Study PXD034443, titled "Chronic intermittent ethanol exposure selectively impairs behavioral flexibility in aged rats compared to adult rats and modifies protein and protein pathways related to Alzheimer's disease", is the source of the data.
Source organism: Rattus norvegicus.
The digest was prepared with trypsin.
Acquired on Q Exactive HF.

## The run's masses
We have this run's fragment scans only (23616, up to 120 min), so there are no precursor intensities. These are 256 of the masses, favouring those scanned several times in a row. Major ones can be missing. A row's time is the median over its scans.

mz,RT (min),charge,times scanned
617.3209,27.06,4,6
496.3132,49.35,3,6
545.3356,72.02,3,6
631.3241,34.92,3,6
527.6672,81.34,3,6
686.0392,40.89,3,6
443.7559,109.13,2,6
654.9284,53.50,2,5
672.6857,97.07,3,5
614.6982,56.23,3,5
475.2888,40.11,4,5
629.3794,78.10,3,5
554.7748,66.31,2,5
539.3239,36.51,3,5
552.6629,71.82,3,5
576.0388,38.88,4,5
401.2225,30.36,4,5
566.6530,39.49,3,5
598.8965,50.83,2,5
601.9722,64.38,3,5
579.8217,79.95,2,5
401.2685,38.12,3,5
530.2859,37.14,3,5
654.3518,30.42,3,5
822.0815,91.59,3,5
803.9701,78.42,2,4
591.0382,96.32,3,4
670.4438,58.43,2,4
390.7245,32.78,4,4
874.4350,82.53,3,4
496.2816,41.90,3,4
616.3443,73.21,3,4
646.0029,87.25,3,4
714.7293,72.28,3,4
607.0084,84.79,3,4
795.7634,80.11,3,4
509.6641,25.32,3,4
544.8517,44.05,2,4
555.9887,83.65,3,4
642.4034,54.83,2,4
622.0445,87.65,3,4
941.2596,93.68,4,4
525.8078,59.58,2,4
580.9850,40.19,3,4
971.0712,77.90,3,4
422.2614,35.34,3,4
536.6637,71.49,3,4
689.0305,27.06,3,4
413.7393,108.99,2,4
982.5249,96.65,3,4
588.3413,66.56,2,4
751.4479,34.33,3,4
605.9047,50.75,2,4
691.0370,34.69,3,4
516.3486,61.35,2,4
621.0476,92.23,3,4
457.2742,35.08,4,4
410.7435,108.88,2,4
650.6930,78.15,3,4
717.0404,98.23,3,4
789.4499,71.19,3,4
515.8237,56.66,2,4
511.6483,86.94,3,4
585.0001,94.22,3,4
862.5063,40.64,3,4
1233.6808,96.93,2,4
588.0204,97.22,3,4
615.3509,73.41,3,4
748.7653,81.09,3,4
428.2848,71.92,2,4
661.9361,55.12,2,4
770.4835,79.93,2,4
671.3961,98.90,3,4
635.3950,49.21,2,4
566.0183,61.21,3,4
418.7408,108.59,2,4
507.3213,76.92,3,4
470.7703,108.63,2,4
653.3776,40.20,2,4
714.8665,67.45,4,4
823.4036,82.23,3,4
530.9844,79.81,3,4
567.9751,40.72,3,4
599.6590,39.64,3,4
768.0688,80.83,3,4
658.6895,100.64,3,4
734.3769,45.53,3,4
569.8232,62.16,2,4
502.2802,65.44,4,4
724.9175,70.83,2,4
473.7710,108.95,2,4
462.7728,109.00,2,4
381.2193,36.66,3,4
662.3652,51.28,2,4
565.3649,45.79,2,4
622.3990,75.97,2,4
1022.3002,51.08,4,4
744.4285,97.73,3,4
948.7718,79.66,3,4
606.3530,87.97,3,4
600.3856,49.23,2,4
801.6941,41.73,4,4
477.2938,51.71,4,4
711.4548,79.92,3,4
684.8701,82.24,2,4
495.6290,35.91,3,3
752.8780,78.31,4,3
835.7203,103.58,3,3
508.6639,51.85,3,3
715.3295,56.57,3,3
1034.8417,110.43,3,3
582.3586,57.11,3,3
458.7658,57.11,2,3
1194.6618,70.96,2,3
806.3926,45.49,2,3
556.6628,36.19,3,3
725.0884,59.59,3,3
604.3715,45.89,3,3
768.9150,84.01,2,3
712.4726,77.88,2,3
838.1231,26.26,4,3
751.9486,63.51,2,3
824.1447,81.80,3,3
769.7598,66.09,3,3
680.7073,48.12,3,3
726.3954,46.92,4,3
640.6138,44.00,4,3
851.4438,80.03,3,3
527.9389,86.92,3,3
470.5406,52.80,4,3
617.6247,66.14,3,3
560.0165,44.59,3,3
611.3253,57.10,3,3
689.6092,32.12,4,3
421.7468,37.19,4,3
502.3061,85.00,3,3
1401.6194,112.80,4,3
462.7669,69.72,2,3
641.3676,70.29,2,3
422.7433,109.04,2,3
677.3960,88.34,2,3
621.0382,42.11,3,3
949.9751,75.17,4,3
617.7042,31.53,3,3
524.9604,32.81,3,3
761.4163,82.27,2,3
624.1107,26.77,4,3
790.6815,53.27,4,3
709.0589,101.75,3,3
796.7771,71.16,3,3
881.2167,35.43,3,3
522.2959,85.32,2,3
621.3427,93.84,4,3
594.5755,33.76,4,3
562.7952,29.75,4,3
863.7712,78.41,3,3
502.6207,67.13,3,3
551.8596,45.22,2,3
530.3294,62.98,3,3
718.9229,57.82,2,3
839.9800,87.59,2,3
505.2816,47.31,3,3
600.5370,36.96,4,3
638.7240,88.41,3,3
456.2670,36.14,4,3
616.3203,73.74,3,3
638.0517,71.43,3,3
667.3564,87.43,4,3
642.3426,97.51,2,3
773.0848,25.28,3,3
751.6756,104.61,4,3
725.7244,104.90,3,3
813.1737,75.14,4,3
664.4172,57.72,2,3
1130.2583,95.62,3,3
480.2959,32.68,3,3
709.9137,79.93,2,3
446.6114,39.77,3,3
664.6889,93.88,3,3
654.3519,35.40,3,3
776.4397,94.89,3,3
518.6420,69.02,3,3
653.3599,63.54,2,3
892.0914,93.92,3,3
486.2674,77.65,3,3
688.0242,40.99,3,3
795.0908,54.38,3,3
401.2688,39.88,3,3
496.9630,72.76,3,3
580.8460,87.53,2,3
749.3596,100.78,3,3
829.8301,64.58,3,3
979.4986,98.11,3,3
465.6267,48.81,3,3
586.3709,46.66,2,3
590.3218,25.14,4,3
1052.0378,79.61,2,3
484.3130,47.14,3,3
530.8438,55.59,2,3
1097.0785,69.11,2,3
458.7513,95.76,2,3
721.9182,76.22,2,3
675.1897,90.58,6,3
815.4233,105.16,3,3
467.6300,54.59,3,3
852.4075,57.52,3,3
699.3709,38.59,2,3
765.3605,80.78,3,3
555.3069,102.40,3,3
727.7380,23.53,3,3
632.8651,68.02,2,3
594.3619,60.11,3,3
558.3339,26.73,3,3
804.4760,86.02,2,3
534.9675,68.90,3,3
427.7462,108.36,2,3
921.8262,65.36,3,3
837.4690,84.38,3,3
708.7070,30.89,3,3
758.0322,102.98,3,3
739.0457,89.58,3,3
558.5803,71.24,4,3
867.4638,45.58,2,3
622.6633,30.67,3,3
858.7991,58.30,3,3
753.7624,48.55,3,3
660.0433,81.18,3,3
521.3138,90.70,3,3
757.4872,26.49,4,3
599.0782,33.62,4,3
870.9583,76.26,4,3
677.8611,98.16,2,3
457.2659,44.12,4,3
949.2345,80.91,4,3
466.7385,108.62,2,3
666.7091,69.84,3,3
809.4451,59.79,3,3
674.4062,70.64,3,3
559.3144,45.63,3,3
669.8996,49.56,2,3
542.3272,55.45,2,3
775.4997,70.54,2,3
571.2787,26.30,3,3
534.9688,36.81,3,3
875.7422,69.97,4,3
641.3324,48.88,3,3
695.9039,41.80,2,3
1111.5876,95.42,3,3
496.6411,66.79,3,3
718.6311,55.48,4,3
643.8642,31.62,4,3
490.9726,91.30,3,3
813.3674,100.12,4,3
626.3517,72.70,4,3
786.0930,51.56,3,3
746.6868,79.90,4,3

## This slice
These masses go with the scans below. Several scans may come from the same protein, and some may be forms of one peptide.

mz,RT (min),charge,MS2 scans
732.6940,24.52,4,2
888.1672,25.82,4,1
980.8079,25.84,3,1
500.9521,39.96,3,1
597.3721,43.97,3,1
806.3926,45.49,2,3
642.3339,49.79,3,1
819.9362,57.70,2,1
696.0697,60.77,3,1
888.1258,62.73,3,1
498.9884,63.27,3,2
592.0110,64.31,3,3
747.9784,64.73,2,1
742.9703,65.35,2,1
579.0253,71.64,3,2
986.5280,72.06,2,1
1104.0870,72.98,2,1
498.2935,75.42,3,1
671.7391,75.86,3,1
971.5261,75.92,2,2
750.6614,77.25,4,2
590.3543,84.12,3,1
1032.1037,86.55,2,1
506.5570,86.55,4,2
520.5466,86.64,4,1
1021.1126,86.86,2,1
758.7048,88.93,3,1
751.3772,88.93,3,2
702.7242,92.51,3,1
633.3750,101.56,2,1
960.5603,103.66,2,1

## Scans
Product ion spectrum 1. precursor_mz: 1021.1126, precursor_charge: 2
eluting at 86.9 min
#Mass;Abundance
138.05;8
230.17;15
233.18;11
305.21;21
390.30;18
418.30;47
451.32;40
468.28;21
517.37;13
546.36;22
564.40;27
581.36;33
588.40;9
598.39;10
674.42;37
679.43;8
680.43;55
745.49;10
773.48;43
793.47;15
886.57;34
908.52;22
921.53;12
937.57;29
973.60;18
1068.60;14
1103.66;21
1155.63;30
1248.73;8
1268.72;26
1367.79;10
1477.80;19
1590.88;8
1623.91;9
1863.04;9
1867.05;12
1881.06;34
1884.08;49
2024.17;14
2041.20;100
Annotated peaks:
451.32: y1 +K(tmtpro)
598.39: y2 +F
937.57: y5 +PEL
1623.91: y12
418.30: b1 +(tmtpro)-I
517.37: b2 +V
588.40: b3 +A
581.36: y2-NH3
390.30: a1
305.21: cleaved tag
Candidate: (tmtpro)-IVATTLSNPELFK(tmtpro)
P(correct): 99%
From: Aspartate aminotransferase, cytoplasmic (Got1, P13221)

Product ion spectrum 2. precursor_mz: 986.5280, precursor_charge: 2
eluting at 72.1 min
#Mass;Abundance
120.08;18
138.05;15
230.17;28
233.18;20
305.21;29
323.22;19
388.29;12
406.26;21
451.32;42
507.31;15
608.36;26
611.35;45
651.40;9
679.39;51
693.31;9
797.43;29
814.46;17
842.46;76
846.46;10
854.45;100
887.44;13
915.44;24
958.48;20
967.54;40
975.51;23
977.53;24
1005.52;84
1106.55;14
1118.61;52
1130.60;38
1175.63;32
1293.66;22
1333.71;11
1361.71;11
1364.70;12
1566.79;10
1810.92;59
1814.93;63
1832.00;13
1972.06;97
Annotated peaks:
451.32: y1 +K(tmtpro)
611.35: y2 +C(cam)
797.43: y3 +W
854.45: y4 +G
967.54: y5 +I
1130.60: y6 +Y
1293.66: y7 +Y
1364.70: y8 +A
1566.79: y10 +TT
406.26: b1 +(tmtpro)-T
507.31: b2 +T
608.36: b3 +T
679.39: b4 +A
842.46: b5 +Y
1005.52: b6 +Y
1118.61: b7 +I
1175.63: b8 +G
1361.71: b9 +W
651.40: a4
814.46: a5
1333.71: a9
977.53: prec-H2O++
1972.06: prec
305.21: cleaved tag
Candidate: (tmtpro)-TTTAYYIGWC(cam)K(tmtpro)
P(correct): 99%
From: MICOS complex subunit (Apool, A6IV95)

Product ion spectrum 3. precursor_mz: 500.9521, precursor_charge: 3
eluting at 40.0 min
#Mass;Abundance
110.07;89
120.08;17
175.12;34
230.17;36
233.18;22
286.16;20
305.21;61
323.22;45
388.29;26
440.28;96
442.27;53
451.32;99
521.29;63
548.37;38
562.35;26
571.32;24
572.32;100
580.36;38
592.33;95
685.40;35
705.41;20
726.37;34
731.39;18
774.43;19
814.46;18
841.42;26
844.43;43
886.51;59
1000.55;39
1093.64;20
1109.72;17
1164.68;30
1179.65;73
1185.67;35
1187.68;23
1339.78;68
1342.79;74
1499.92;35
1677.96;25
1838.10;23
Annotated peaks:
451.32: y1 +K(tmtpro)
580.36: y2 +E
521.29: b2 +(tmtpro)-TD
592.33: b3 +A
705.41: b4 +I
562.35: y2-H2O
774.43: b5-H2O
305.21: cleaved tag
Candidate: (tmtpro)-TDAISEEK(tmtpro)
P(correct): 99%
From: small monomeric GTPase (Sar1a, A0A8I5ZTV6)

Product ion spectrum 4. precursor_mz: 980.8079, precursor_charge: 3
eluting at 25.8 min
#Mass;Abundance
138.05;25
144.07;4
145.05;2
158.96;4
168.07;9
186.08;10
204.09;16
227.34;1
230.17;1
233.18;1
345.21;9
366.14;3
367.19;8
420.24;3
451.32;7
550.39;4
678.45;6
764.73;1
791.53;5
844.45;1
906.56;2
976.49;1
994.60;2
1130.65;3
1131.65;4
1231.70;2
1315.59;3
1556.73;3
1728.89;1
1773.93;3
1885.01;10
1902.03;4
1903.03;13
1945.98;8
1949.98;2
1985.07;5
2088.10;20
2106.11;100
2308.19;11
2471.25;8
Annotated peaks:
451.32: y1 +K(tmtpro)
550.39: y2 +V
678.45: y3 +Q
791.53: y4 +I
906.56: y5 +D
1130.65: y7 +HS
1231.70: y8 +T
420.24: b1 +(tmtpro)-D
138.05: HexNAc fragment oxonium
144.07: HexNAc fragment oxonium
168.07: HexNAc-2H2O oxonium
186.08: HexNAc-H2O oxonium
204.09: HexNAc oxonium
366.14: HexHexNAc oxonium
1902.03: Y0
2308.19: Y2
1131.65: y7 M+1
Candidate: (tmtpro)-DNHTHSDIQVK(tmtpro), glycosylated (about 1038 Da of glycan, composition uncertain)
P(correct): 90%
From: 5'-3' exonuclease PLD3 (Pld3, Q5FVH2)

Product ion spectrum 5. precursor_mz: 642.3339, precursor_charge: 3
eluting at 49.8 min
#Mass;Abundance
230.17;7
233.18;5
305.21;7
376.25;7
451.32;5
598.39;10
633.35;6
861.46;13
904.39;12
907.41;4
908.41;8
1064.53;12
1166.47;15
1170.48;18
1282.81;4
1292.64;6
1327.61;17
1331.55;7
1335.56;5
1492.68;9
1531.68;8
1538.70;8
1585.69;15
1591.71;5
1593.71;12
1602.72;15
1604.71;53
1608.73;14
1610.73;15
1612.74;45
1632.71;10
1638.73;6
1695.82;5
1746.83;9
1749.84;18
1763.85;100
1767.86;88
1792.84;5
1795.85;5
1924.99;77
Annotated peaks: no ion series assigned
Candidate: unassigned

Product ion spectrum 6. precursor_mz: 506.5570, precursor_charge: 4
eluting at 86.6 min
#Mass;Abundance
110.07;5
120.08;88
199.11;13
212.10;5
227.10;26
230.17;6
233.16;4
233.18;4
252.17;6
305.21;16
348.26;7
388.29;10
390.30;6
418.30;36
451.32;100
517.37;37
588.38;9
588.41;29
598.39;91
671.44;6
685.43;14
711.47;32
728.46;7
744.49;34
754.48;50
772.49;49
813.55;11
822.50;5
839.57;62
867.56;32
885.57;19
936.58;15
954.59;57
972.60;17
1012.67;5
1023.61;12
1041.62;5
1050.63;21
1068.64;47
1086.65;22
Relative to scan 1, this peptide measures about 18.01 Da lighter. Recurring here: scan 1's b1, b2, b3, y1 and y2.
Annotated peaks:
451.32: y1 +K(tmtpro)
598.39: y2 +F
711.47: y3 +L
418.30: b1 +(tmtpro)-I
517.37: b2 +V
588.41: b3 +A
671.44: b4 +T(-h2o)
772.49: b5 +T
885.57: b6 +L
972.60: b7 +S
1086.65: b8 +N
822.50: y4-H2O
754.48: b5-H2O
867.56: b6-H2O
954.59: b7-H2O
1068.64: b8-H2O
390.30: a1
744.49: a5
199.11: internal PE-CO
212.10: internal NP
227.10: internal PE
120.08: immonium F
305.21: cleaved tag
Candidate: (tmtpro)-IVAT(-h2o)TLSNPELFK(tmtpro)
P(correct): 50%
Alternative assignments: (tmtpro)-IVATT(-h2o)LSNPELFK(tmtpro) (40%)
The doubt is over which residue is modified.
From: Aspartate aminotransferase, cytoplasmic (Got1, P13221)

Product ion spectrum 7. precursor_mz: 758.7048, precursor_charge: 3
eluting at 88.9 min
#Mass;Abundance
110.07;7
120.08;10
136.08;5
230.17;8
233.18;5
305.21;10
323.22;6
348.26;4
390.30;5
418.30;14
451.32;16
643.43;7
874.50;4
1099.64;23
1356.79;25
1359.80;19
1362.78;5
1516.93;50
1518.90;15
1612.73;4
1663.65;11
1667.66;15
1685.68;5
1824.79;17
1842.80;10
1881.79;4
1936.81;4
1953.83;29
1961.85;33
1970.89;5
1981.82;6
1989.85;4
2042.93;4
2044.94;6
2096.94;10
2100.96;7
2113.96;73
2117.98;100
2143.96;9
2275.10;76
Annotated peaks:
451.32: y1 +K(tmtpro)
305.21: cleaved tag
Candidate: (tmtpro)-GMGLSMGTMIC(cam)GWDK(tmtpro) plus a sodium ion in place of a proton (+21.982 Da), site not determined
P(correct): 40%
From: Proteasome subunit beta type-5 (Psmb5, P28075), if the peptide is right

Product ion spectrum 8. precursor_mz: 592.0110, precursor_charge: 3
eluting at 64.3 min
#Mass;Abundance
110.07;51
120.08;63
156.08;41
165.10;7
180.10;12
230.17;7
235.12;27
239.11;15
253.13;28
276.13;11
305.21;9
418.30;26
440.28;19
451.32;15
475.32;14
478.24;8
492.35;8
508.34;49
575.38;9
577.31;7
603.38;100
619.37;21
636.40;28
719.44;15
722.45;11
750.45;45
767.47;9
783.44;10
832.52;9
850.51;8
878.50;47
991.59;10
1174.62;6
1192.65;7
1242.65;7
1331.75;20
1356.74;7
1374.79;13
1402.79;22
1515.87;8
Annotated peaks:
451.32: y1 +K(tmtpro)
508.34: y2 +G
636.40: y3 +Q
783.44: y4 +M(ox)
1356.74: y9
418.30: b1 +(tmtpro)-I
475.32: b2 +G
603.38: b3 +Q
750.45: b4 +F
878.50: b5 +Q
991.59: b6 +L
619.37: y3-NH3
719.44: y4-CH4SO
832.52: y5-CH4SO
575.38: a3
722.45: a4
850.51: a5
276.13: internal QF
120.08: immonium F
305.21: cleaved tag
Candidate: (tmtpro)-IGQFQLM(ox)QGK(tmtpro)
P(correct): 99%
From: Isovaleryl-CoA dehydrogenase, mitochondrial (Ivd, P12007)

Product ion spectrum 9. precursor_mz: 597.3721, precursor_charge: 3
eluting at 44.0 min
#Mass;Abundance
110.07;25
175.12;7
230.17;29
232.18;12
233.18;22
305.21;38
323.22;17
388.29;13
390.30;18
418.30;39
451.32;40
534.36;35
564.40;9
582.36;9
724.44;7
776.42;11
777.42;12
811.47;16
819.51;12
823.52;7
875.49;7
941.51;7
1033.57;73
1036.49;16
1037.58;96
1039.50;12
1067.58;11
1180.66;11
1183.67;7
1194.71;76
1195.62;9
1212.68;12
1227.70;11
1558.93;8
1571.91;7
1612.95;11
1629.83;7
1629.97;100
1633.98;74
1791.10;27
Annotated peaks:
451.32: y1 +K(tmtpro)
564.40: y2 +L
724.44: y3 +C(cam)
811.47: y4 +S
418.30: b1 +(tmtpro)-L
390.30: a1
305.21: cleaved tag
Candidate: (tmtpro)-LK(tmtpro)ESC(cam)LK(tmtpro)
P(correct): 90%
From: Ubiquitin-associated domain-containing protein 1 (Ubac1, Q5XIR9)

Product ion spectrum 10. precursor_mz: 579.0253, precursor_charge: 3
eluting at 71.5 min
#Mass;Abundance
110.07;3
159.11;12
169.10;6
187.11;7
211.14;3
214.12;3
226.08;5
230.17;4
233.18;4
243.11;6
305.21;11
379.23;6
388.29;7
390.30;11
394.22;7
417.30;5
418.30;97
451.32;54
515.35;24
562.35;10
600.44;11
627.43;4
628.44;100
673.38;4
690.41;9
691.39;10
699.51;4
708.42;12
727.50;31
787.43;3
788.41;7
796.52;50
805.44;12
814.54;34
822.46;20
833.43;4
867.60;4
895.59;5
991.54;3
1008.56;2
Annotated peaks:
451.32: y1 +K(tmtpro)
708.42: y3 +QE
822.46: y4 +N
1008.56: y6 +SV
418.30: b1 +(tmtpro)-L
515.35: b2 +P
628.44: b3 +L
727.50: b4 +V
814.54: b5 +S
562.35: y2-H2O
690.41: y3-H2O
691.39: y3-NH3
805.44: y4-NH3
991.54: y6-NH3
796.52: b5-H2O
895.59: b6-H2O
390.30: a1
600.44: a3
699.51: a4
159.11: internal VS-CO
169.10: internal VS-H2O
187.11: internal VS
211.14: internal PL
214.12: internal VN
243.11: internal NQ
305.21: cleaved tag
Candidate: (tmtpro)-LPLVSVNQEK(tmtpro)
P(correct): 99%
From: Calcium-activated potassium channel subunit alpha-1 (Kcnma1, Q62976)

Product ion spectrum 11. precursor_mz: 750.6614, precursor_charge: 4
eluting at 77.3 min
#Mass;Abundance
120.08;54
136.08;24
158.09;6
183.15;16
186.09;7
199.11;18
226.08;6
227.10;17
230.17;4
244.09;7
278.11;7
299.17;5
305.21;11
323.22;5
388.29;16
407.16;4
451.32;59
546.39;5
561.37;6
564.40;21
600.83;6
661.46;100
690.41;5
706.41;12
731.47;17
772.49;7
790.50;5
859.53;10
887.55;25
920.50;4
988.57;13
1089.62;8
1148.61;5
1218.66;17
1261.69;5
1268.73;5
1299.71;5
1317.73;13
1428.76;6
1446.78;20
Annotated peaks:
451.32: y1 +K(tmtpro)
564.40: y2 +I
661.46: y3 +P
790.50: y4 +E
887.55: y5 +P
186.09: b2 +NA
299.17: b3 +L
731.47: b4 +K(tmtpro)
859.53: b5 +Q
988.57: b6 +E
1089.62: b7 +T
1218.66: b8 +E
1317.73: b9 +V
1446.78: b10 +E
546.39: y2-H2O
772.49: y4-H2O
600.83: b8-H2O++
1299.71: b9-H2O
1428.76: b10-H2O
158.09: a2
199.11: internal PE-CO
226.08: internal NE-H2O
227.10: internal PE
244.09: internal NE
278.11: internal YN
407.16: internal YNE
561.37: internal K(tmtpro)Q
690.41: internal K(tmtpro)QE
120.08: immonium F
136.08: immonium Y
305.21: cleaved tag
Candidate: NALK(tmtpro)QETEVELYNEFPEPIK(tmtpro)
P(correct): 99%
From: Ras-related protein Rab-7a (Rab7a, P09527)

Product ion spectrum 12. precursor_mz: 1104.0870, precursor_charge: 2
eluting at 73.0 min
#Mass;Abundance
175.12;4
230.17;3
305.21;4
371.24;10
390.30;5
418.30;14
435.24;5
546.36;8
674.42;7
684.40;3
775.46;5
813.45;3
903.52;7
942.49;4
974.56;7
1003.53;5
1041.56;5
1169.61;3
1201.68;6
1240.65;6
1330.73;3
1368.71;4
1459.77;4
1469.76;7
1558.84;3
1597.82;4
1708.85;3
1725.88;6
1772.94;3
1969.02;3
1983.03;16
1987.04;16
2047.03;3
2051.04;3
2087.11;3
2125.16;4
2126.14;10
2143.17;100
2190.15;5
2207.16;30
Annotated peaks:
175.12: y1 +R
435.24: y3 +IM(ox)
418.30: b1 +(tmtpro)-L
546.36: b2 +Q
674.42: b3 +Q
775.46: b4 +T
903.52: b5 +Q
974.56: b6 +A
1201.68: b8 +QV
1330.73: b9 +E
1459.77: b10 +E
1558.84: b11 +V
1772.94: b13 +VD
371.24: y3-CH4SO
684.40: y6-CH4SO
813.45: y7-CH4SO
942.49: y8-CH4SO
1041.56: y9-CH4SO
1169.61: y10-CH4SO
1240.65: y11-CH4SO
1368.71: y12-CH4SO
1469.76: y13-CH4SO
1597.82: y14-CH4SO
1725.88: y15-CH4SO
390.30: a1
2207.16: prec
305.21: cleaved tag
Candidate: (tmtpro)-LQQTQAQVEEVVDIM(ox)R
P(correct): 99%
From: Vesicle-associated membrane protein 1 (Vamp1, Q63666)

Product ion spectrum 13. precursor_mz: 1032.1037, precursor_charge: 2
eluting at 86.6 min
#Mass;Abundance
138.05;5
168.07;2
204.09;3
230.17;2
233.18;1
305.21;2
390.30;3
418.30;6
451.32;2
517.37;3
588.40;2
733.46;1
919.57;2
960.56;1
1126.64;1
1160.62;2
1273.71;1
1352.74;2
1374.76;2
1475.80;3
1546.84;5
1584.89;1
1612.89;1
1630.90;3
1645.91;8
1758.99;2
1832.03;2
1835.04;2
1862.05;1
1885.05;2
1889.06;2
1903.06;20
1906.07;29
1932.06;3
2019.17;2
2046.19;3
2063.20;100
Relative to scan 1, the neutral mass is about 21.98 Da heavier. The peaks in common include that scan's b1, b2, b3 and y1. Moved by the same mass: scan 1's y12 to 1645.91.
Annotated peaks:
451.32: y1 +K(tmtpro)
1160.62: y7
1273.71: y8 +L
1374.76: y9 +T
1475.80: y10 +T
1546.84: y11 +A
1645.91: y12 +V
418.30: b1 +(tmtpro)-I
517.37: b2 +V
588.40: b3 +A
1352.74: b10
1612.89: b12 +LF
390.30: a1
1584.89: a12
2063.20: prec
305.21: cleaved tag
Candidate: (tmtpro)-IVATTLSNPELFK(tmtpro) with a sodium ion in place of a proton (+21.982 Da) (unlocalised)
P(correct): 90%
From: Aspartate aminotransferase, cytoplasmic (Got1, P13221)

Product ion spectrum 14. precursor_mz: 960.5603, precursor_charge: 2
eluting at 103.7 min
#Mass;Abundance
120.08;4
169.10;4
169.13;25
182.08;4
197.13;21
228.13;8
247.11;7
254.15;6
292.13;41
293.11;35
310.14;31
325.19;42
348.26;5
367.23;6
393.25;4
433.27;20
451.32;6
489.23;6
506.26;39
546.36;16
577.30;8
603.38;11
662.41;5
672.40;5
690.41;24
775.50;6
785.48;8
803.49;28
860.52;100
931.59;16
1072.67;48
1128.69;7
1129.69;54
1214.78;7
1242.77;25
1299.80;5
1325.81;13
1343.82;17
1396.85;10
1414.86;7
Annotated peaks:
182.08: y1 +Y
310.14: y2 +Q
506.26: y4 +PV
577.30: y5 +A
433.27: b1 +(tmtpro)-Q
546.36: b2 +L
603.38: b3 +G
690.41: b4 +S
803.49: b5 +L
860.52: b6 +G
1072.67: b8 +VL
1129.69: b9 +G
1242.77: b10 +I
1343.82: b11 +T
1414.86: b12 +A
292.13: y2-H2O
293.11: y2-NH3
489.23: y4-NH3
672.40: b4-H2O
785.48: b5-H2O
1325.81: b11-H2O
1396.85: b12-H2O
662.41: a4
775.50: a5
1214.78: a10
169.10: internal AP
169.13: internal PV-CO
197.13: internal PV
228.13: internal VQ
325.19: internal PVQ
Candidate: (tmtpro)-QLGSLGVLGITAPVQY
P(correct): 99%
From: Isovaleryl-CoA dehydrogenase, mitochondrial (Ivd, P12007)

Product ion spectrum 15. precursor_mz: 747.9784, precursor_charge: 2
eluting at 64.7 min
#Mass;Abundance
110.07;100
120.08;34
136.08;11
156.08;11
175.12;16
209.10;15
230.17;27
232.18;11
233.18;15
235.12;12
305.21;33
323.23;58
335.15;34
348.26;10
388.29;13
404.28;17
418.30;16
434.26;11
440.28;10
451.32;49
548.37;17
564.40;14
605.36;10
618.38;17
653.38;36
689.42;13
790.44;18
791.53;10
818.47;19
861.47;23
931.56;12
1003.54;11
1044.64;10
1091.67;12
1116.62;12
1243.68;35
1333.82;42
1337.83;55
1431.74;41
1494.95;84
Annotated peaks:
451.32: y1 +K(tmtpro)
1091.67: y6
404.28: b1 +(tmtpro)-V
1044.64: b6
1494.95: prec
305.21: cleaved tag
Candidate: (tmtpro)-VIEELRK(tmtpro)
P(correct): 55%

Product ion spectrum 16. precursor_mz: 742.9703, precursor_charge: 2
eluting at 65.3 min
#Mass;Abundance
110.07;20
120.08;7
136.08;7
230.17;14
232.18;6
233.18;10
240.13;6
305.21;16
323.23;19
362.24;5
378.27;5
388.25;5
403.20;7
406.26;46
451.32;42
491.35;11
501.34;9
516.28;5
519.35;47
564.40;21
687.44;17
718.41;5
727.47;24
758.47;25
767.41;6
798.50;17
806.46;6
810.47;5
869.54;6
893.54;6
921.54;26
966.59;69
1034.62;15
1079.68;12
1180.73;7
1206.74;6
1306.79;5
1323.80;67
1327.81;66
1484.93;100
Annotated peaks:
451.32: y1 +K(tmtpro)
564.40: y2 +I
727.47: y3 +Y
798.50: y4 +A
869.54: y5 +A
966.59: y6 +P
1079.68: y7 +L
406.26: b1 +(tmtpro)-T
519.35: b2 +L
687.44: b4 +PA
758.47: b5 +A
921.54: b6 +Y
1034.62: b7 +I
501.34: b2-H2O
378.27: a1
491.35: a2
893.54: a6
1484.93: prec
240.13: internal PAA
403.20: internal PAAY
516.28: internal PAAYI
136.08: immonium Y
305.21: cleaved tag
Candidate: (tmtpro)-TLPAAYIK(tmtpro)
P(correct): 99%
From: Regulating synaptic membrane exocytosis protein 4 (Rims4, Q8CIX1)

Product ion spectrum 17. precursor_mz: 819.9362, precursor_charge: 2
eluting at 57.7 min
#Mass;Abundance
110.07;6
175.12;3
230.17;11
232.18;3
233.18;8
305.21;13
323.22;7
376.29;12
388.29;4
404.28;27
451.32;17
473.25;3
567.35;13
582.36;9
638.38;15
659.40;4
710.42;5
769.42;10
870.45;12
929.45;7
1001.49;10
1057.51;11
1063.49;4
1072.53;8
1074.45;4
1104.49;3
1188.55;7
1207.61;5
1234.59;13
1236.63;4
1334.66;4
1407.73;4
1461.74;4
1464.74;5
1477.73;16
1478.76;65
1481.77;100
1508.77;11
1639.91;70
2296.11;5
Annotated peaks:
451.32: y1 +K(tmtpro)
582.36: y2 +M
710.42: y3 +Q
870.45: y4 +C(cam)
1001.49: y5 +M
1072.53: y6 +A
404.28: b1 +(tmtpro)-V
567.35: b2 +Y
638.38: b3 +A
769.42: b4 +M
929.45: b5 +C(cam)
1057.51: b6 +Q
1188.55: b7 +M
376.29: a1
305.21: cleaved tag
Candidate: (tmtpro)-VYAMC(cam)QMK(tmtpro)
P(correct): 99%
From: SEC24 homolog B, COPII coat complex component (Sec24b, A0ABK0LR69)

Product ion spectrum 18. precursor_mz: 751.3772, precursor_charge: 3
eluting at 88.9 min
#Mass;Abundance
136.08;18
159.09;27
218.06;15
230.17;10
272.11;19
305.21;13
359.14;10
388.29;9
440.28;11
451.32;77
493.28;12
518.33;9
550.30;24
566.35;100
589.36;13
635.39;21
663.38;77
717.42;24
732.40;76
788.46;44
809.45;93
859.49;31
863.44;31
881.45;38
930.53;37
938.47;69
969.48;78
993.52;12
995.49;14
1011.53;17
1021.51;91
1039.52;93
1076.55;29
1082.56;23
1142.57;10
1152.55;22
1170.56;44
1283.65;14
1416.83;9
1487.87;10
Annotated peaks:
451.32: y1 +K(tmtpro)
566.35: y2 +D
809.45: y4 +GW
969.48: y5 +C(cam)
1082.56: y6 +I
493.28: b2 +(tmtpro)-GM
550.30: b3 +G
663.38: b4 +L
881.45: b6 +SM
938.47: b7 +G
1039.52: b8 +T
1170.56: b9 +M
1283.65: b10 +I
732.40: b5-H2O
863.44: b6-H2O
1021.51: b8-H2O
1152.55: b9-H2O
635.39: a4
1011.53: a8
1142.57: a9
218.06: internal C(cam)G
359.14: internal GWD
159.09: immonium W
305.21: cleaved tag
Candidate: (tmtpro)-GMGLSMGTMIC(cam)GWDK(tmtpro)
P(correct): 99%
From: Proteasome subunit beta type-5 (Psmb5, P28075)

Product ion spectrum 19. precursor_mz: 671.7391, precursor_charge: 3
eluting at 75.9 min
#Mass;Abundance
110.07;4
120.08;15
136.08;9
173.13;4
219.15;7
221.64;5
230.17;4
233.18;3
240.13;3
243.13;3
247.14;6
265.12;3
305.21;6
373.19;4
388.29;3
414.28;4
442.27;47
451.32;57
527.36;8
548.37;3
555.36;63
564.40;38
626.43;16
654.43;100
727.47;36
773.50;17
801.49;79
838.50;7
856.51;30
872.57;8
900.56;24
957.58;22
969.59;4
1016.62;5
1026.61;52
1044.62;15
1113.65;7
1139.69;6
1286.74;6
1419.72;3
Annotated peaks:
451.32: y1 +K(tmtpro)
564.40: y2 +L
727.47: y3 +Y
856.51: y4 +E
969.59: y5 +I
1113.65: y7 +GS
442.27: b1 +(tmtpro)-H
221.64: b1++
555.36: b2 +I
654.43: b3 +V
801.49: b4 +F
900.56: b5 +V
957.58: b6 +G
1044.62: b7 +S
1286.74: b9 +IE
838.50: y4-H2O
1026.61: b7-H2O
1139.69: b8-H2O
414.28: a1
527.36: a2
626.43: a3
773.50: a4
872.57: a5
1016.62: a7
219.15: internal VF-CO
243.13: internal IE
247.14: internal VF
110.07: immonium H
120.08: immonium F
136.08: immonium Y
305.21: cleaved tag
Candidate: (tmtpro)-HIVFVGSIEYLK(tmtpro)
P(correct): 99%
From: Calcium-activated potassium channel subunit alpha-1 (Kcnma1, Q62976)

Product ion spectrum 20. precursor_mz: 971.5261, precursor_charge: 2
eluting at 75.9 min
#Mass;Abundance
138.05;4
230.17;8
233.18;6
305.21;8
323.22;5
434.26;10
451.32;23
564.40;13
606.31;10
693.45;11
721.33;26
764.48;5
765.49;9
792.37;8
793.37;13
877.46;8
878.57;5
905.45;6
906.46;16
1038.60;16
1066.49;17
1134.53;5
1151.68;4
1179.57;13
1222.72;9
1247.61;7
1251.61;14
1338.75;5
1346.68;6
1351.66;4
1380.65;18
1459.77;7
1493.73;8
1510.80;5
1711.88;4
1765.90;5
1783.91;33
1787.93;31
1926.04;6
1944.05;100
Annotated peaks:
451.32: y1 +K(tmtpro)
564.40: y2 +L
693.45: y3 +E
764.48: y4 +A
434.26: b1 +(tmtpro)-E
606.31: b3 +GD
721.33: b4 +D
792.37: b5 +A
905.45: b6 +I
877.46: a6
305.21: cleaved tag
Candidate: (tmtpro)-EGDDAIC(cam)LAELK(tmtpro)
P(correct): 99%
From: Calcium-activated potassium channel subunit alpha-1 (Kcnma1, Q62976)

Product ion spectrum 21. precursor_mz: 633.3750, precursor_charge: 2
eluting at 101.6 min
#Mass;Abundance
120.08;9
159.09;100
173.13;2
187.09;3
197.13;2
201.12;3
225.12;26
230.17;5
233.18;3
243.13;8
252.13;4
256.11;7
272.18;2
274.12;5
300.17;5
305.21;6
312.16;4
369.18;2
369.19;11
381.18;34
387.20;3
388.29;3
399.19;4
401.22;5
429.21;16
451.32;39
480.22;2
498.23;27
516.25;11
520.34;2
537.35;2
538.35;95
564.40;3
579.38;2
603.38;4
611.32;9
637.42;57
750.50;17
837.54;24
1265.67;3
Annotated peaks:
451.32: y1 +K(tmtpro)
538.35: y2 +S
637.42: y3 +V
750.50: y4 +L
837.54: y5 +S
243.13: b2 +(ac)-SL
429.21: b3 +W
516.25: b4 +S
520.34: y2-H2O
225.12: b2-H2O
498.23: b4-H2O
611.32: b5-H2O
401.22: a3
173.13: internal SL-CO
201.12: internal SL
256.11: internal WS-H2O
272.18: internal LW-CO
274.12: internal WS
300.17: internal LW
369.19: internal LWS-H2O
387.20: internal LWS
159.09: immonium W
305.21: cleaved tag
Candidate: (ac)-SLWSLVSK(tmtpro)
P(correct): 99%
From: Signal transducer and activator of transcription (Stat6, A0ABK0M257)

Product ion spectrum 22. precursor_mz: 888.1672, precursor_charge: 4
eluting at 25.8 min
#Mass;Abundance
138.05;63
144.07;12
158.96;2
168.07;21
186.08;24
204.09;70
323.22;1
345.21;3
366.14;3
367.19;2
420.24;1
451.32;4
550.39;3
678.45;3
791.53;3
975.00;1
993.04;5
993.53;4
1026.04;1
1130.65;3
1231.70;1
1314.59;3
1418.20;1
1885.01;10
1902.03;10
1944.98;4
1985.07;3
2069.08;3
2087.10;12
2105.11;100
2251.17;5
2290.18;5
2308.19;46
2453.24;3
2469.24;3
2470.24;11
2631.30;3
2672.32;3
Annotated peaks:
451.32: y1 +K(tmtpro)
550.39: y2 +V
678.45: y3 +Q
791.53: y4 +I
1130.65: y7 +HSD
1231.70: y8 +T
420.24: b1 +(tmtpro)-D
138.05: HexNAc fragment oxonium
144.07: HexNAc fragment oxonium
168.07: HexNAc-2H2O oxonium
186.08: HexNAc-H2O oxonium
204.09: HexNAc oxonium
366.14: HexHexNAc oxonium
1902.03: Y0
2105.11: Y1
2251.17: Y1+Fuc
2308.19: Y2
2470.24: Y3
Candidate: (tmtpro)-DN(HexNAc5Hex3Fuc1)HTHSDIQVK(tmtpro)
P(correct): 90%
From: 5'-3' exonuclease PLD3 (Pld3, Q5FVH2)

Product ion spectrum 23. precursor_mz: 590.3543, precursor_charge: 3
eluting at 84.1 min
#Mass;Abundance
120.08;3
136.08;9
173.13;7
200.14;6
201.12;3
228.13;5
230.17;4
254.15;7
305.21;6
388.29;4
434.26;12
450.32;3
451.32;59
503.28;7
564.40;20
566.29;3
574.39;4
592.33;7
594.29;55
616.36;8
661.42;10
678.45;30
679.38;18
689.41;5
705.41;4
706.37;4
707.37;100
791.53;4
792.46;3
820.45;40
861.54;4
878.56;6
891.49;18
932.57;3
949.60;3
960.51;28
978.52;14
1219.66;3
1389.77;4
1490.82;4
Annotated peaks:
451.32: y1 +K(tmtpro)
564.40: y2 +I
678.45: y3 +N
791.53: y4 +L
878.56: y5 +S
949.60: y6 +A
434.26: b1 +(tmtpro)-E
594.29: b2 +C(cam)
707.37: b3 +I
820.45: b4 +L
891.49: b5 +A
978.52: b6 +S
661.42: y3-NH3
861.54: y5-NH3
932.57: y6-NH3
960.51: b6-H2O
566.29: a2
679.38: a3
792.46: a4
173.13: internal SL-CO
200.14: internal LN-CO
201.12: internal SL
228.13: internal LN
305.21: cleaved tag
Candidate: (tmtpro)-EC(cam)ILASLNIK(tmtpro)
P(correct): 99%
From: Calcium-activated potassium channel subunit alpha-1 (Kcnma1, Q62976)

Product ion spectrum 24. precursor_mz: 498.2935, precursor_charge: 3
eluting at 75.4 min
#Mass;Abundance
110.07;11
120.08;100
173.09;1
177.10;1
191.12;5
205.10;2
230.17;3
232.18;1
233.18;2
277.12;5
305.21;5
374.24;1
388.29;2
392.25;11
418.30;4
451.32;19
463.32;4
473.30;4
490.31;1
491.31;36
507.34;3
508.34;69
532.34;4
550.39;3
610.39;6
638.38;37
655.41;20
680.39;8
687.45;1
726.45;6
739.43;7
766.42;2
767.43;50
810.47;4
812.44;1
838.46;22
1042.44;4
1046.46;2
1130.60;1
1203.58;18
Annotated peaks:
451.32: y1 +K(tmtpro)
508.34: y2 +G
655.41: y3 +F
726.45: y4 +A
392.25: b1 +(tmtpro)-S
491.31: b2 +V
638.38: b3 +F
767.43: b4 +E
838.46: b5 +A
473.30: b2-H2O
463.32: a2
610.39: a3
739.43: a4
810.47: a5
177.10: internal FG-CO
205.10: internal FG
277.12: internal FE
120.08: immonium F
305.21: cleaved tag
Candidate: (tmtpro)-SVFEAFGK(tmtpro)
P(correct): 99%
From: Poly(U)-binding-splicing factor PUF60 (Puf60, Q9WV25)

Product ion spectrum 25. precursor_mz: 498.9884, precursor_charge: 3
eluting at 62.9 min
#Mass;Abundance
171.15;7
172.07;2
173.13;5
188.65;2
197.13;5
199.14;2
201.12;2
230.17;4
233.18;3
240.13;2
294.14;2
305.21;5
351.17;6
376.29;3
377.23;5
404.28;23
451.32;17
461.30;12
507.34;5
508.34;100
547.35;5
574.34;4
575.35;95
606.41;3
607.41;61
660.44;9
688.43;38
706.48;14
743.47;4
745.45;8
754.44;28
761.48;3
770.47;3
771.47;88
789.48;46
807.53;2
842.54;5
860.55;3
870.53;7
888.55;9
Annotated peaks:
451.32: y1 +K(tmtpro)
508.34: y2 +G
607.41: y3 +V
706.48: y4 +V
807.53: y5 +T
404.28: b1 +(tmtpro)-V
461.30: b2 +G
575.35: b3 +N
688.43: b4 +L
789.48: b5 +T
888.55: b6 +V
771.47: b5-H2O
870.53: b6-H2O
376.29: a1
547.35: a3
660.44: a4
761.48: a5
860.55: a6
171.15: internal VV-CO
172.07: internal GN
173.13: internal TV-CO
199.14: internal VV
201.12: internal TV
305.21: cleaved tag
Candidate: (tmtpro)-VGNLTVVGK(tmtpro)
P(correct): 99%
From: Aspartate aminotransferase, cytoplasmic (Got1, P13221)

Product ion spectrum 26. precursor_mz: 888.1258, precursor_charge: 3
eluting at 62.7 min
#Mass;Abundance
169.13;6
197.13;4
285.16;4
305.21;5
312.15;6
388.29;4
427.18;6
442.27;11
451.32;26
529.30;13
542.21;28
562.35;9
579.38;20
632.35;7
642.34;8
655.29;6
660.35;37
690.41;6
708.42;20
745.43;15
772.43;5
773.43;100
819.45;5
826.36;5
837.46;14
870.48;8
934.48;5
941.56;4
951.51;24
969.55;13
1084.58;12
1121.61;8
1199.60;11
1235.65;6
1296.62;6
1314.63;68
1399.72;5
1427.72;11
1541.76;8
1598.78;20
Annotated peaks:
451.32: y1 +K(tmtpro)
579.38: y2 +Q
708.42: y3 +E
837.46: y4 +E
951.51: y5 +N
1121.61: y7 +GL
1235.65: y8 +N
442.27: b1 +(tmtpro)-H
529.30: b2 +S
660.35: b3 +M
773.43: b4 +L
870.48: b5 +P
969.55: b6 +V
1084.58: b7 +D
1199.60: b8 +D
1314.63: b9 +D
1427.72: b10 +I
1541.76: b11 +N
1598.78: b12 +G
562.35: y2-NH3
690.41: y3-H2O
819.45: y4-H2O
934.48: y5-NH3
642.34: b3-H2O
1296.62: b9-H2O
632.35: a3
745.43: a4
941.56: a6
1399.72: a10
169.13: internal PV-CO
197.13: internal PV
285.16: internal ING
312.15: internal PVD
427.18: internal PVDD
542.21: internal PVDDD
655.29: internal PVDDDI
305.21: cleaved tag
Candidate: (tmtpro)-HSMLPVDDDINGLNEEQK(tmtpro)
P(correct): 99%
From: Isovaleryl-CoA dehydrogenase, mitochondrial (Ivd, P12007)

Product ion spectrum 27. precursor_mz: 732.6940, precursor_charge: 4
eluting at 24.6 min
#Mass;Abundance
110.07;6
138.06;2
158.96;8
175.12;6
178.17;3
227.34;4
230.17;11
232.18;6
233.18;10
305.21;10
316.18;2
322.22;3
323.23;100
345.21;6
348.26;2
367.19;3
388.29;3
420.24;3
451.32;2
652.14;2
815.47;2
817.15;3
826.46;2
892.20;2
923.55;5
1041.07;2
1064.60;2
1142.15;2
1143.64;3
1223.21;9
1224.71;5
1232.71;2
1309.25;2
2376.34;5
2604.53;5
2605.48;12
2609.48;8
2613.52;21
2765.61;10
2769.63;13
Annotated peaks: no ion series assigned
Candidate: unidentified

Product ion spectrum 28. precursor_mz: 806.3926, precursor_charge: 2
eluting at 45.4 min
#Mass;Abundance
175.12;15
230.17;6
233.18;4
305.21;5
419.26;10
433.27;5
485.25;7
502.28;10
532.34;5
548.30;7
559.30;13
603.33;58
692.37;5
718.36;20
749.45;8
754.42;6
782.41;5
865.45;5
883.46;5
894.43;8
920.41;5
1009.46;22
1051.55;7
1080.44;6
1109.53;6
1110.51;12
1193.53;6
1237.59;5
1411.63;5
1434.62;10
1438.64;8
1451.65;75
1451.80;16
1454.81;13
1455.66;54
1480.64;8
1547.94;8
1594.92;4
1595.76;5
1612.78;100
Annotated peaks:
175.12: y1 +R
502.28: y4 +PMV
603.33: y5 +T
718.36: y6 +D
920.41: y8 +SD
1080.44: y9 +C(cam)
1193.53: y10 +L
419.26: b1 +(tmtpro)-N
532.34: b2 +L
692.37: b3 +C(cam)
894.43: b5 +SD
1009.46: b6 +D
1110.51: b7 +T
485.25: y4-NH3
305.21: cleaved tag
Candidate: (tmtpro)-NLC(cam)SDDTPMVR
P(correct): 99%
From: Protein phosphatase 2 scaffold subunit A alpha (Ppp2r1a, A0ABK0M661)

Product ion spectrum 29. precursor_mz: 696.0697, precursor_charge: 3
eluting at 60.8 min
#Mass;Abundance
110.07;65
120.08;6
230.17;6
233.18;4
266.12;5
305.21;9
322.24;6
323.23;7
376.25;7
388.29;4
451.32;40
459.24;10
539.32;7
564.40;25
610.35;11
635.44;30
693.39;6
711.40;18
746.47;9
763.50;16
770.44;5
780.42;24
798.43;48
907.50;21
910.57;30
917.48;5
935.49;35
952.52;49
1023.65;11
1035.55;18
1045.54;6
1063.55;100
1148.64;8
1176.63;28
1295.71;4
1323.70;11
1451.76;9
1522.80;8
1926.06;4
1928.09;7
Annotated peaks:
451.32: y1 +K(tmtpro)
564.40: y2 +I
635.44: y3 +A
763.50: y4 +Q
910.57: y5 +F
1023.65: y6 +I
376.25: b1 +(tmtpro)-A
539.32: b2 +Y
610.35: b3 +A
711.40: b4 +T
798.43: b5 +S
935.49: b6 +H
1063.55: b7 +Q
1176.63: b8 +I
1323.70: b9 +F
1451.76: b10 +Q
1522.80: b11 +A
746.47: y4-NH3
693.39: b4-H2O
780.42: b5-H2O
917.48: b6-H2O
459.24: b6-H2O++
1045.54: b7-H2O
770.44: a5
907.50: a6
1035.55: a7
1148.64: a8
1295.71: a9
266.12: internal HQ
110.07: immonium H
120.08: immonium F
305.21: cleaved tag
Candidate: (tmtpro)-AYATSHQIFQAIK(tmtpro)
P(correct): 99%
From: MICOS complex subunit (Apool, A6IV95)

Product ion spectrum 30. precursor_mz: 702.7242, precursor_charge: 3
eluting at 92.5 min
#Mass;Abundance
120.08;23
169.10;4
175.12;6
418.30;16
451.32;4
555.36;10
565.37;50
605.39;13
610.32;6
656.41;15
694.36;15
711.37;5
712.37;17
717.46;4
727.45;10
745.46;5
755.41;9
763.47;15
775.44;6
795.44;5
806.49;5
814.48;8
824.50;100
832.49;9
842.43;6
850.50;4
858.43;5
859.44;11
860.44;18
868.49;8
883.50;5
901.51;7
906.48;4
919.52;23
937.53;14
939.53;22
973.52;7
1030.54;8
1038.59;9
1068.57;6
Annotated peaks:
175.12: y1 +R
555.36: y5
656.41: y6 +T
727.45: y7 +A
824.50: y8 +P
939.53: y9 +D
1038.59: y10 +V
418.30: b1 +(tmtpro)-L
565.37: b2 +F
763.47: b4 +PT
850.50: b5 +S
937.53: b6 +S
1068.57: b7 +M
806.49: y8-H2O
745.46: b4-H2O
832.49: b5-H2O
919.52: b6-H2O
169.10: internal PA
120.08: immonium F
Candidate: (tmtpro)-LFPTSSMVDPATGPLLR
P(correct): 99%
From: Regulating synaptic membrane exocytosis protein 4 (Rims4, Q8CIX1)

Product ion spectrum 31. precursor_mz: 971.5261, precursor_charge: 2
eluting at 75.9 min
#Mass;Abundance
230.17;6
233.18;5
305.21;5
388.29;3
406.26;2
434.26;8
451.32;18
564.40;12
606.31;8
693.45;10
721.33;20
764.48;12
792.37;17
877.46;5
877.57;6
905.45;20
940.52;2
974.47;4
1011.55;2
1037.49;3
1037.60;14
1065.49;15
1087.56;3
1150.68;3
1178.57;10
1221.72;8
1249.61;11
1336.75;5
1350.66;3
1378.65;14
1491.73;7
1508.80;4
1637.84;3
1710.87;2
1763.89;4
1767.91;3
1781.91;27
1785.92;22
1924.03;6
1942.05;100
The same precursor as scan 20 and at about the same time. Recurring here: scan 20's b3, b4, b5, b6, y1, y2, y3 and y4.
Annotated peaks:
451.32: y1 +K(tmtpro)
564.40: y2 +L
693.45: y3 +E
764.48: y4 +A
877.57: y5 +L
1037.60: y6 +C(cam)
1150.68: y7 +I
1221.72: y8 +A
1336.75: y9 +D
1508.80: y11 +GD
434.26: b1 +(tmtpro)-E
606.31: b3 +GD
721.33: b4 +D
792.37: b5 +A
905.45: b6 +I
1065.49: b7 +C(cam)
1178.57: b8 +L
1249.61: b9 +A
1378.65: b10 +E
1491.73: b11 +L
406.26: a1
877.46: a6
1037.49: a7
1350.66: a10
1942.05: prec
305.21: cleaved tag
Candidate: (tmtpro)-EGDDAIC(cam)LAELK(tmtpro)
P(correct): 99%
From: Calcium-activated potassium channel subunit alpha-1 (Kcnma1, Q62976)

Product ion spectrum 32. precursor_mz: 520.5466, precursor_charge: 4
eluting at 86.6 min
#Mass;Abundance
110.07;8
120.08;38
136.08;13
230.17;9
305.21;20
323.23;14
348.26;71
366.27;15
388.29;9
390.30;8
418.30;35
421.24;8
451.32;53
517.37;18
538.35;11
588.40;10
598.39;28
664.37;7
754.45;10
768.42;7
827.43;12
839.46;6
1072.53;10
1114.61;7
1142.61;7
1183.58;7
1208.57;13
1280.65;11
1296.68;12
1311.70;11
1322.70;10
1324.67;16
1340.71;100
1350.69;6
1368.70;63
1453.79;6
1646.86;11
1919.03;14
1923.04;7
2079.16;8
Compared with scan 1, the neutral mass is about 37.95 Da heavier. Shared peaks include that scan's b1, b2, b3, y1 and y2.
Annotated peaks:
451.32: y1 +K(tmtpro)
598.39: y2 +F
418.30: b1 +(tmtpro)-I
517.37: b2 +V
588.40: b3 +A
1368.70: b10
1072.53: y6-NH3
1350.69: b10-H2O
390.30: a1
1340.71: a10
2079.16: prec
120.08: immonium F
305.21: cleaved tag
Candidate: (tmtpro)-IVATTLSNPELFK(tmtpro) + a calcium ion in place of two protons (+37.947 Da) (site open)
P(correct): 90%
From: Aspartate aminotransferase, cytoplasmic (Got1, P13221)

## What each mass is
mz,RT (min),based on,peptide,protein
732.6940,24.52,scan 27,unknown,-
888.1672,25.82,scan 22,(tmtpro)-DN(HexNAc5Hex3Fuc1)HTHSDIQVK(tmtpro),Pld3
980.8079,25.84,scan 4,"(tmtpro)-DNHTHSDIQVK(tmtpro), glycosylated (about 1038 Da of glycan, composition uncertain)",Pld3
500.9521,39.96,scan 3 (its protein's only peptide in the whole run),(tmtpro)-TDAISEEK(tmtpro),Sar1a (rests on one peptide)
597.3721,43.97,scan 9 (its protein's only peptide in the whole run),(tmtpro)-LK(tmtpro)ESC(cam)LK(tmtpro),Ubac1 (rests on one peptide)
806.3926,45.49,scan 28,(tmtpro)-NLC(cam)SDDTPMVR,Ppp2r1a
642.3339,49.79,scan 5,unknown,-
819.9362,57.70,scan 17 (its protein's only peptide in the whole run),(tmtpro)-VYAMC(cam)QMK(tmtpro),Sec24b (rests on one peptide)
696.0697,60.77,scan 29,(tmtpro)-AYATSHQIFQAIK(tmtpro),Apool
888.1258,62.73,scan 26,(tmtpro)-HSMLPVDDDINGLNEEQK(tmtpro),Ivd
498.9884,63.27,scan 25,(tmtpro)-VGNLTVVGK(tmtpro),Got1
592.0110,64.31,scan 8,(tmtpro)-IGQFQLM(ox)QGK(tmtpro),Ivd
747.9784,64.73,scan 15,(tmtpro)-VIEELRK(tmtpro) (uncertain),-
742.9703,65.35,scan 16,(tmtpro)-TLPAAYIK(tmtpro),Rims4
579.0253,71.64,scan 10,(tmtpro)-LPLVSVNQEK(tmtpro),Kcnma1
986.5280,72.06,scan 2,(tmtpro)-TTTAYYIGWC(cam)K(tmtpro),Apool
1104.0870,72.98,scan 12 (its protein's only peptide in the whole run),(tmtpro)-LQQTQAQVEEVVDIM(ox)R,Vamp1 (rests on one peptide)
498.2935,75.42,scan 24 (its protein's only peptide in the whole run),(tmtpro)-SVFEAFGK(tmtpro),Puf60 (rests on one peptide)
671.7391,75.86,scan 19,(tmtpro)-HIVFVGSIEYLK(tmtpro),Kcnma1
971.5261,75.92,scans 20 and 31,(tmtpro)-EGDDAIC(cam)LAELK(tmtpro),Kcnma1
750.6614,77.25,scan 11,NALK(tmtpro)QETEVELYNEFPEPIK(tmtpro),Rab7a
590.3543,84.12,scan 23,(tmtpro)-EC(cam)ILASLNIK(tmtpro),Kcnma1
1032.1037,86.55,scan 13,(tmtpro)-IVATTLSNPELFK(tmtpro) with a sodium ion in place of a proton (+21.982 Da); the site is not settled,Got1
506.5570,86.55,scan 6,(tmtpro)-IVAT(-h2o)TLSNPELFK(tmtpro) (site uncertain),Got1
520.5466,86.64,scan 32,(tmtpro)-IVATTLSNPELFK(tmtpro) with a calcium ion in place of two protons (+37.947 Da) (unlocalised),Got1
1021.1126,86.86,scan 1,(tmtpro)-IVATTLSNPELFK(tmtpro),Got1
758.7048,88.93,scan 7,(tmtpro)-GMGLSMGTMIC(cam)GWDK(tmtpro) with a sodium ion in place of a proton (+21.982 Da); the site is not settled (only a guess),"Psmb5, if the peptide is right"
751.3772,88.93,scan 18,(tmtpro)-GMGLSMGTMIC(cam)GWDK(tmtpro),Psmb5
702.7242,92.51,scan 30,(tmtpro)-LFPTSSMVDPATGPLLR,Rims4
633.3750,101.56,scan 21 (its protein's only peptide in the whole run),(ac)-SLWSLVSK(tmtpro),Stat6 (rests on one peptide)
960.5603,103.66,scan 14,(tmtpro)-QLGSLGVLGITAPVQY,Ivd

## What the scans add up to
- Scans 1, 6, 13, 25 and 32: 2 peptides of Aspartate aminotransferase, cytoplasmic (Got1, P13221). These scans cover residues 268-276 and 306-318 of its 413 residues.
- Scans 2 and 29: 2 peptides of MICOS complex subunit (Apool, A6IV95). These scans cover residues 70-80 and 168-180 of its 265 residues.
- Scans 8, 14 and 26: 3 peptides of Isovaleryl-CoA dehydrogenase, mitochondrial (Ivd, P12007). These scans cover residues 31-48, 84-99 and 317-326 of its 424 residues.
- Scans 10, 19, 20, 23 and 31: 4 peptides of Calcium-activated potassium channel subunit alpha-1 (Kcnma1, Q62976). These scans cover residues 545-556, 823-834, 889-898 and 958-967 of its 1209 residues.
- Scans 16 and 30: 2 peptides of Regulating synaptic membrane exocytosis protein 4 (Rims4, Q8CIX1). These scans cover residues 148-155 and 235-251 of its 269 residues.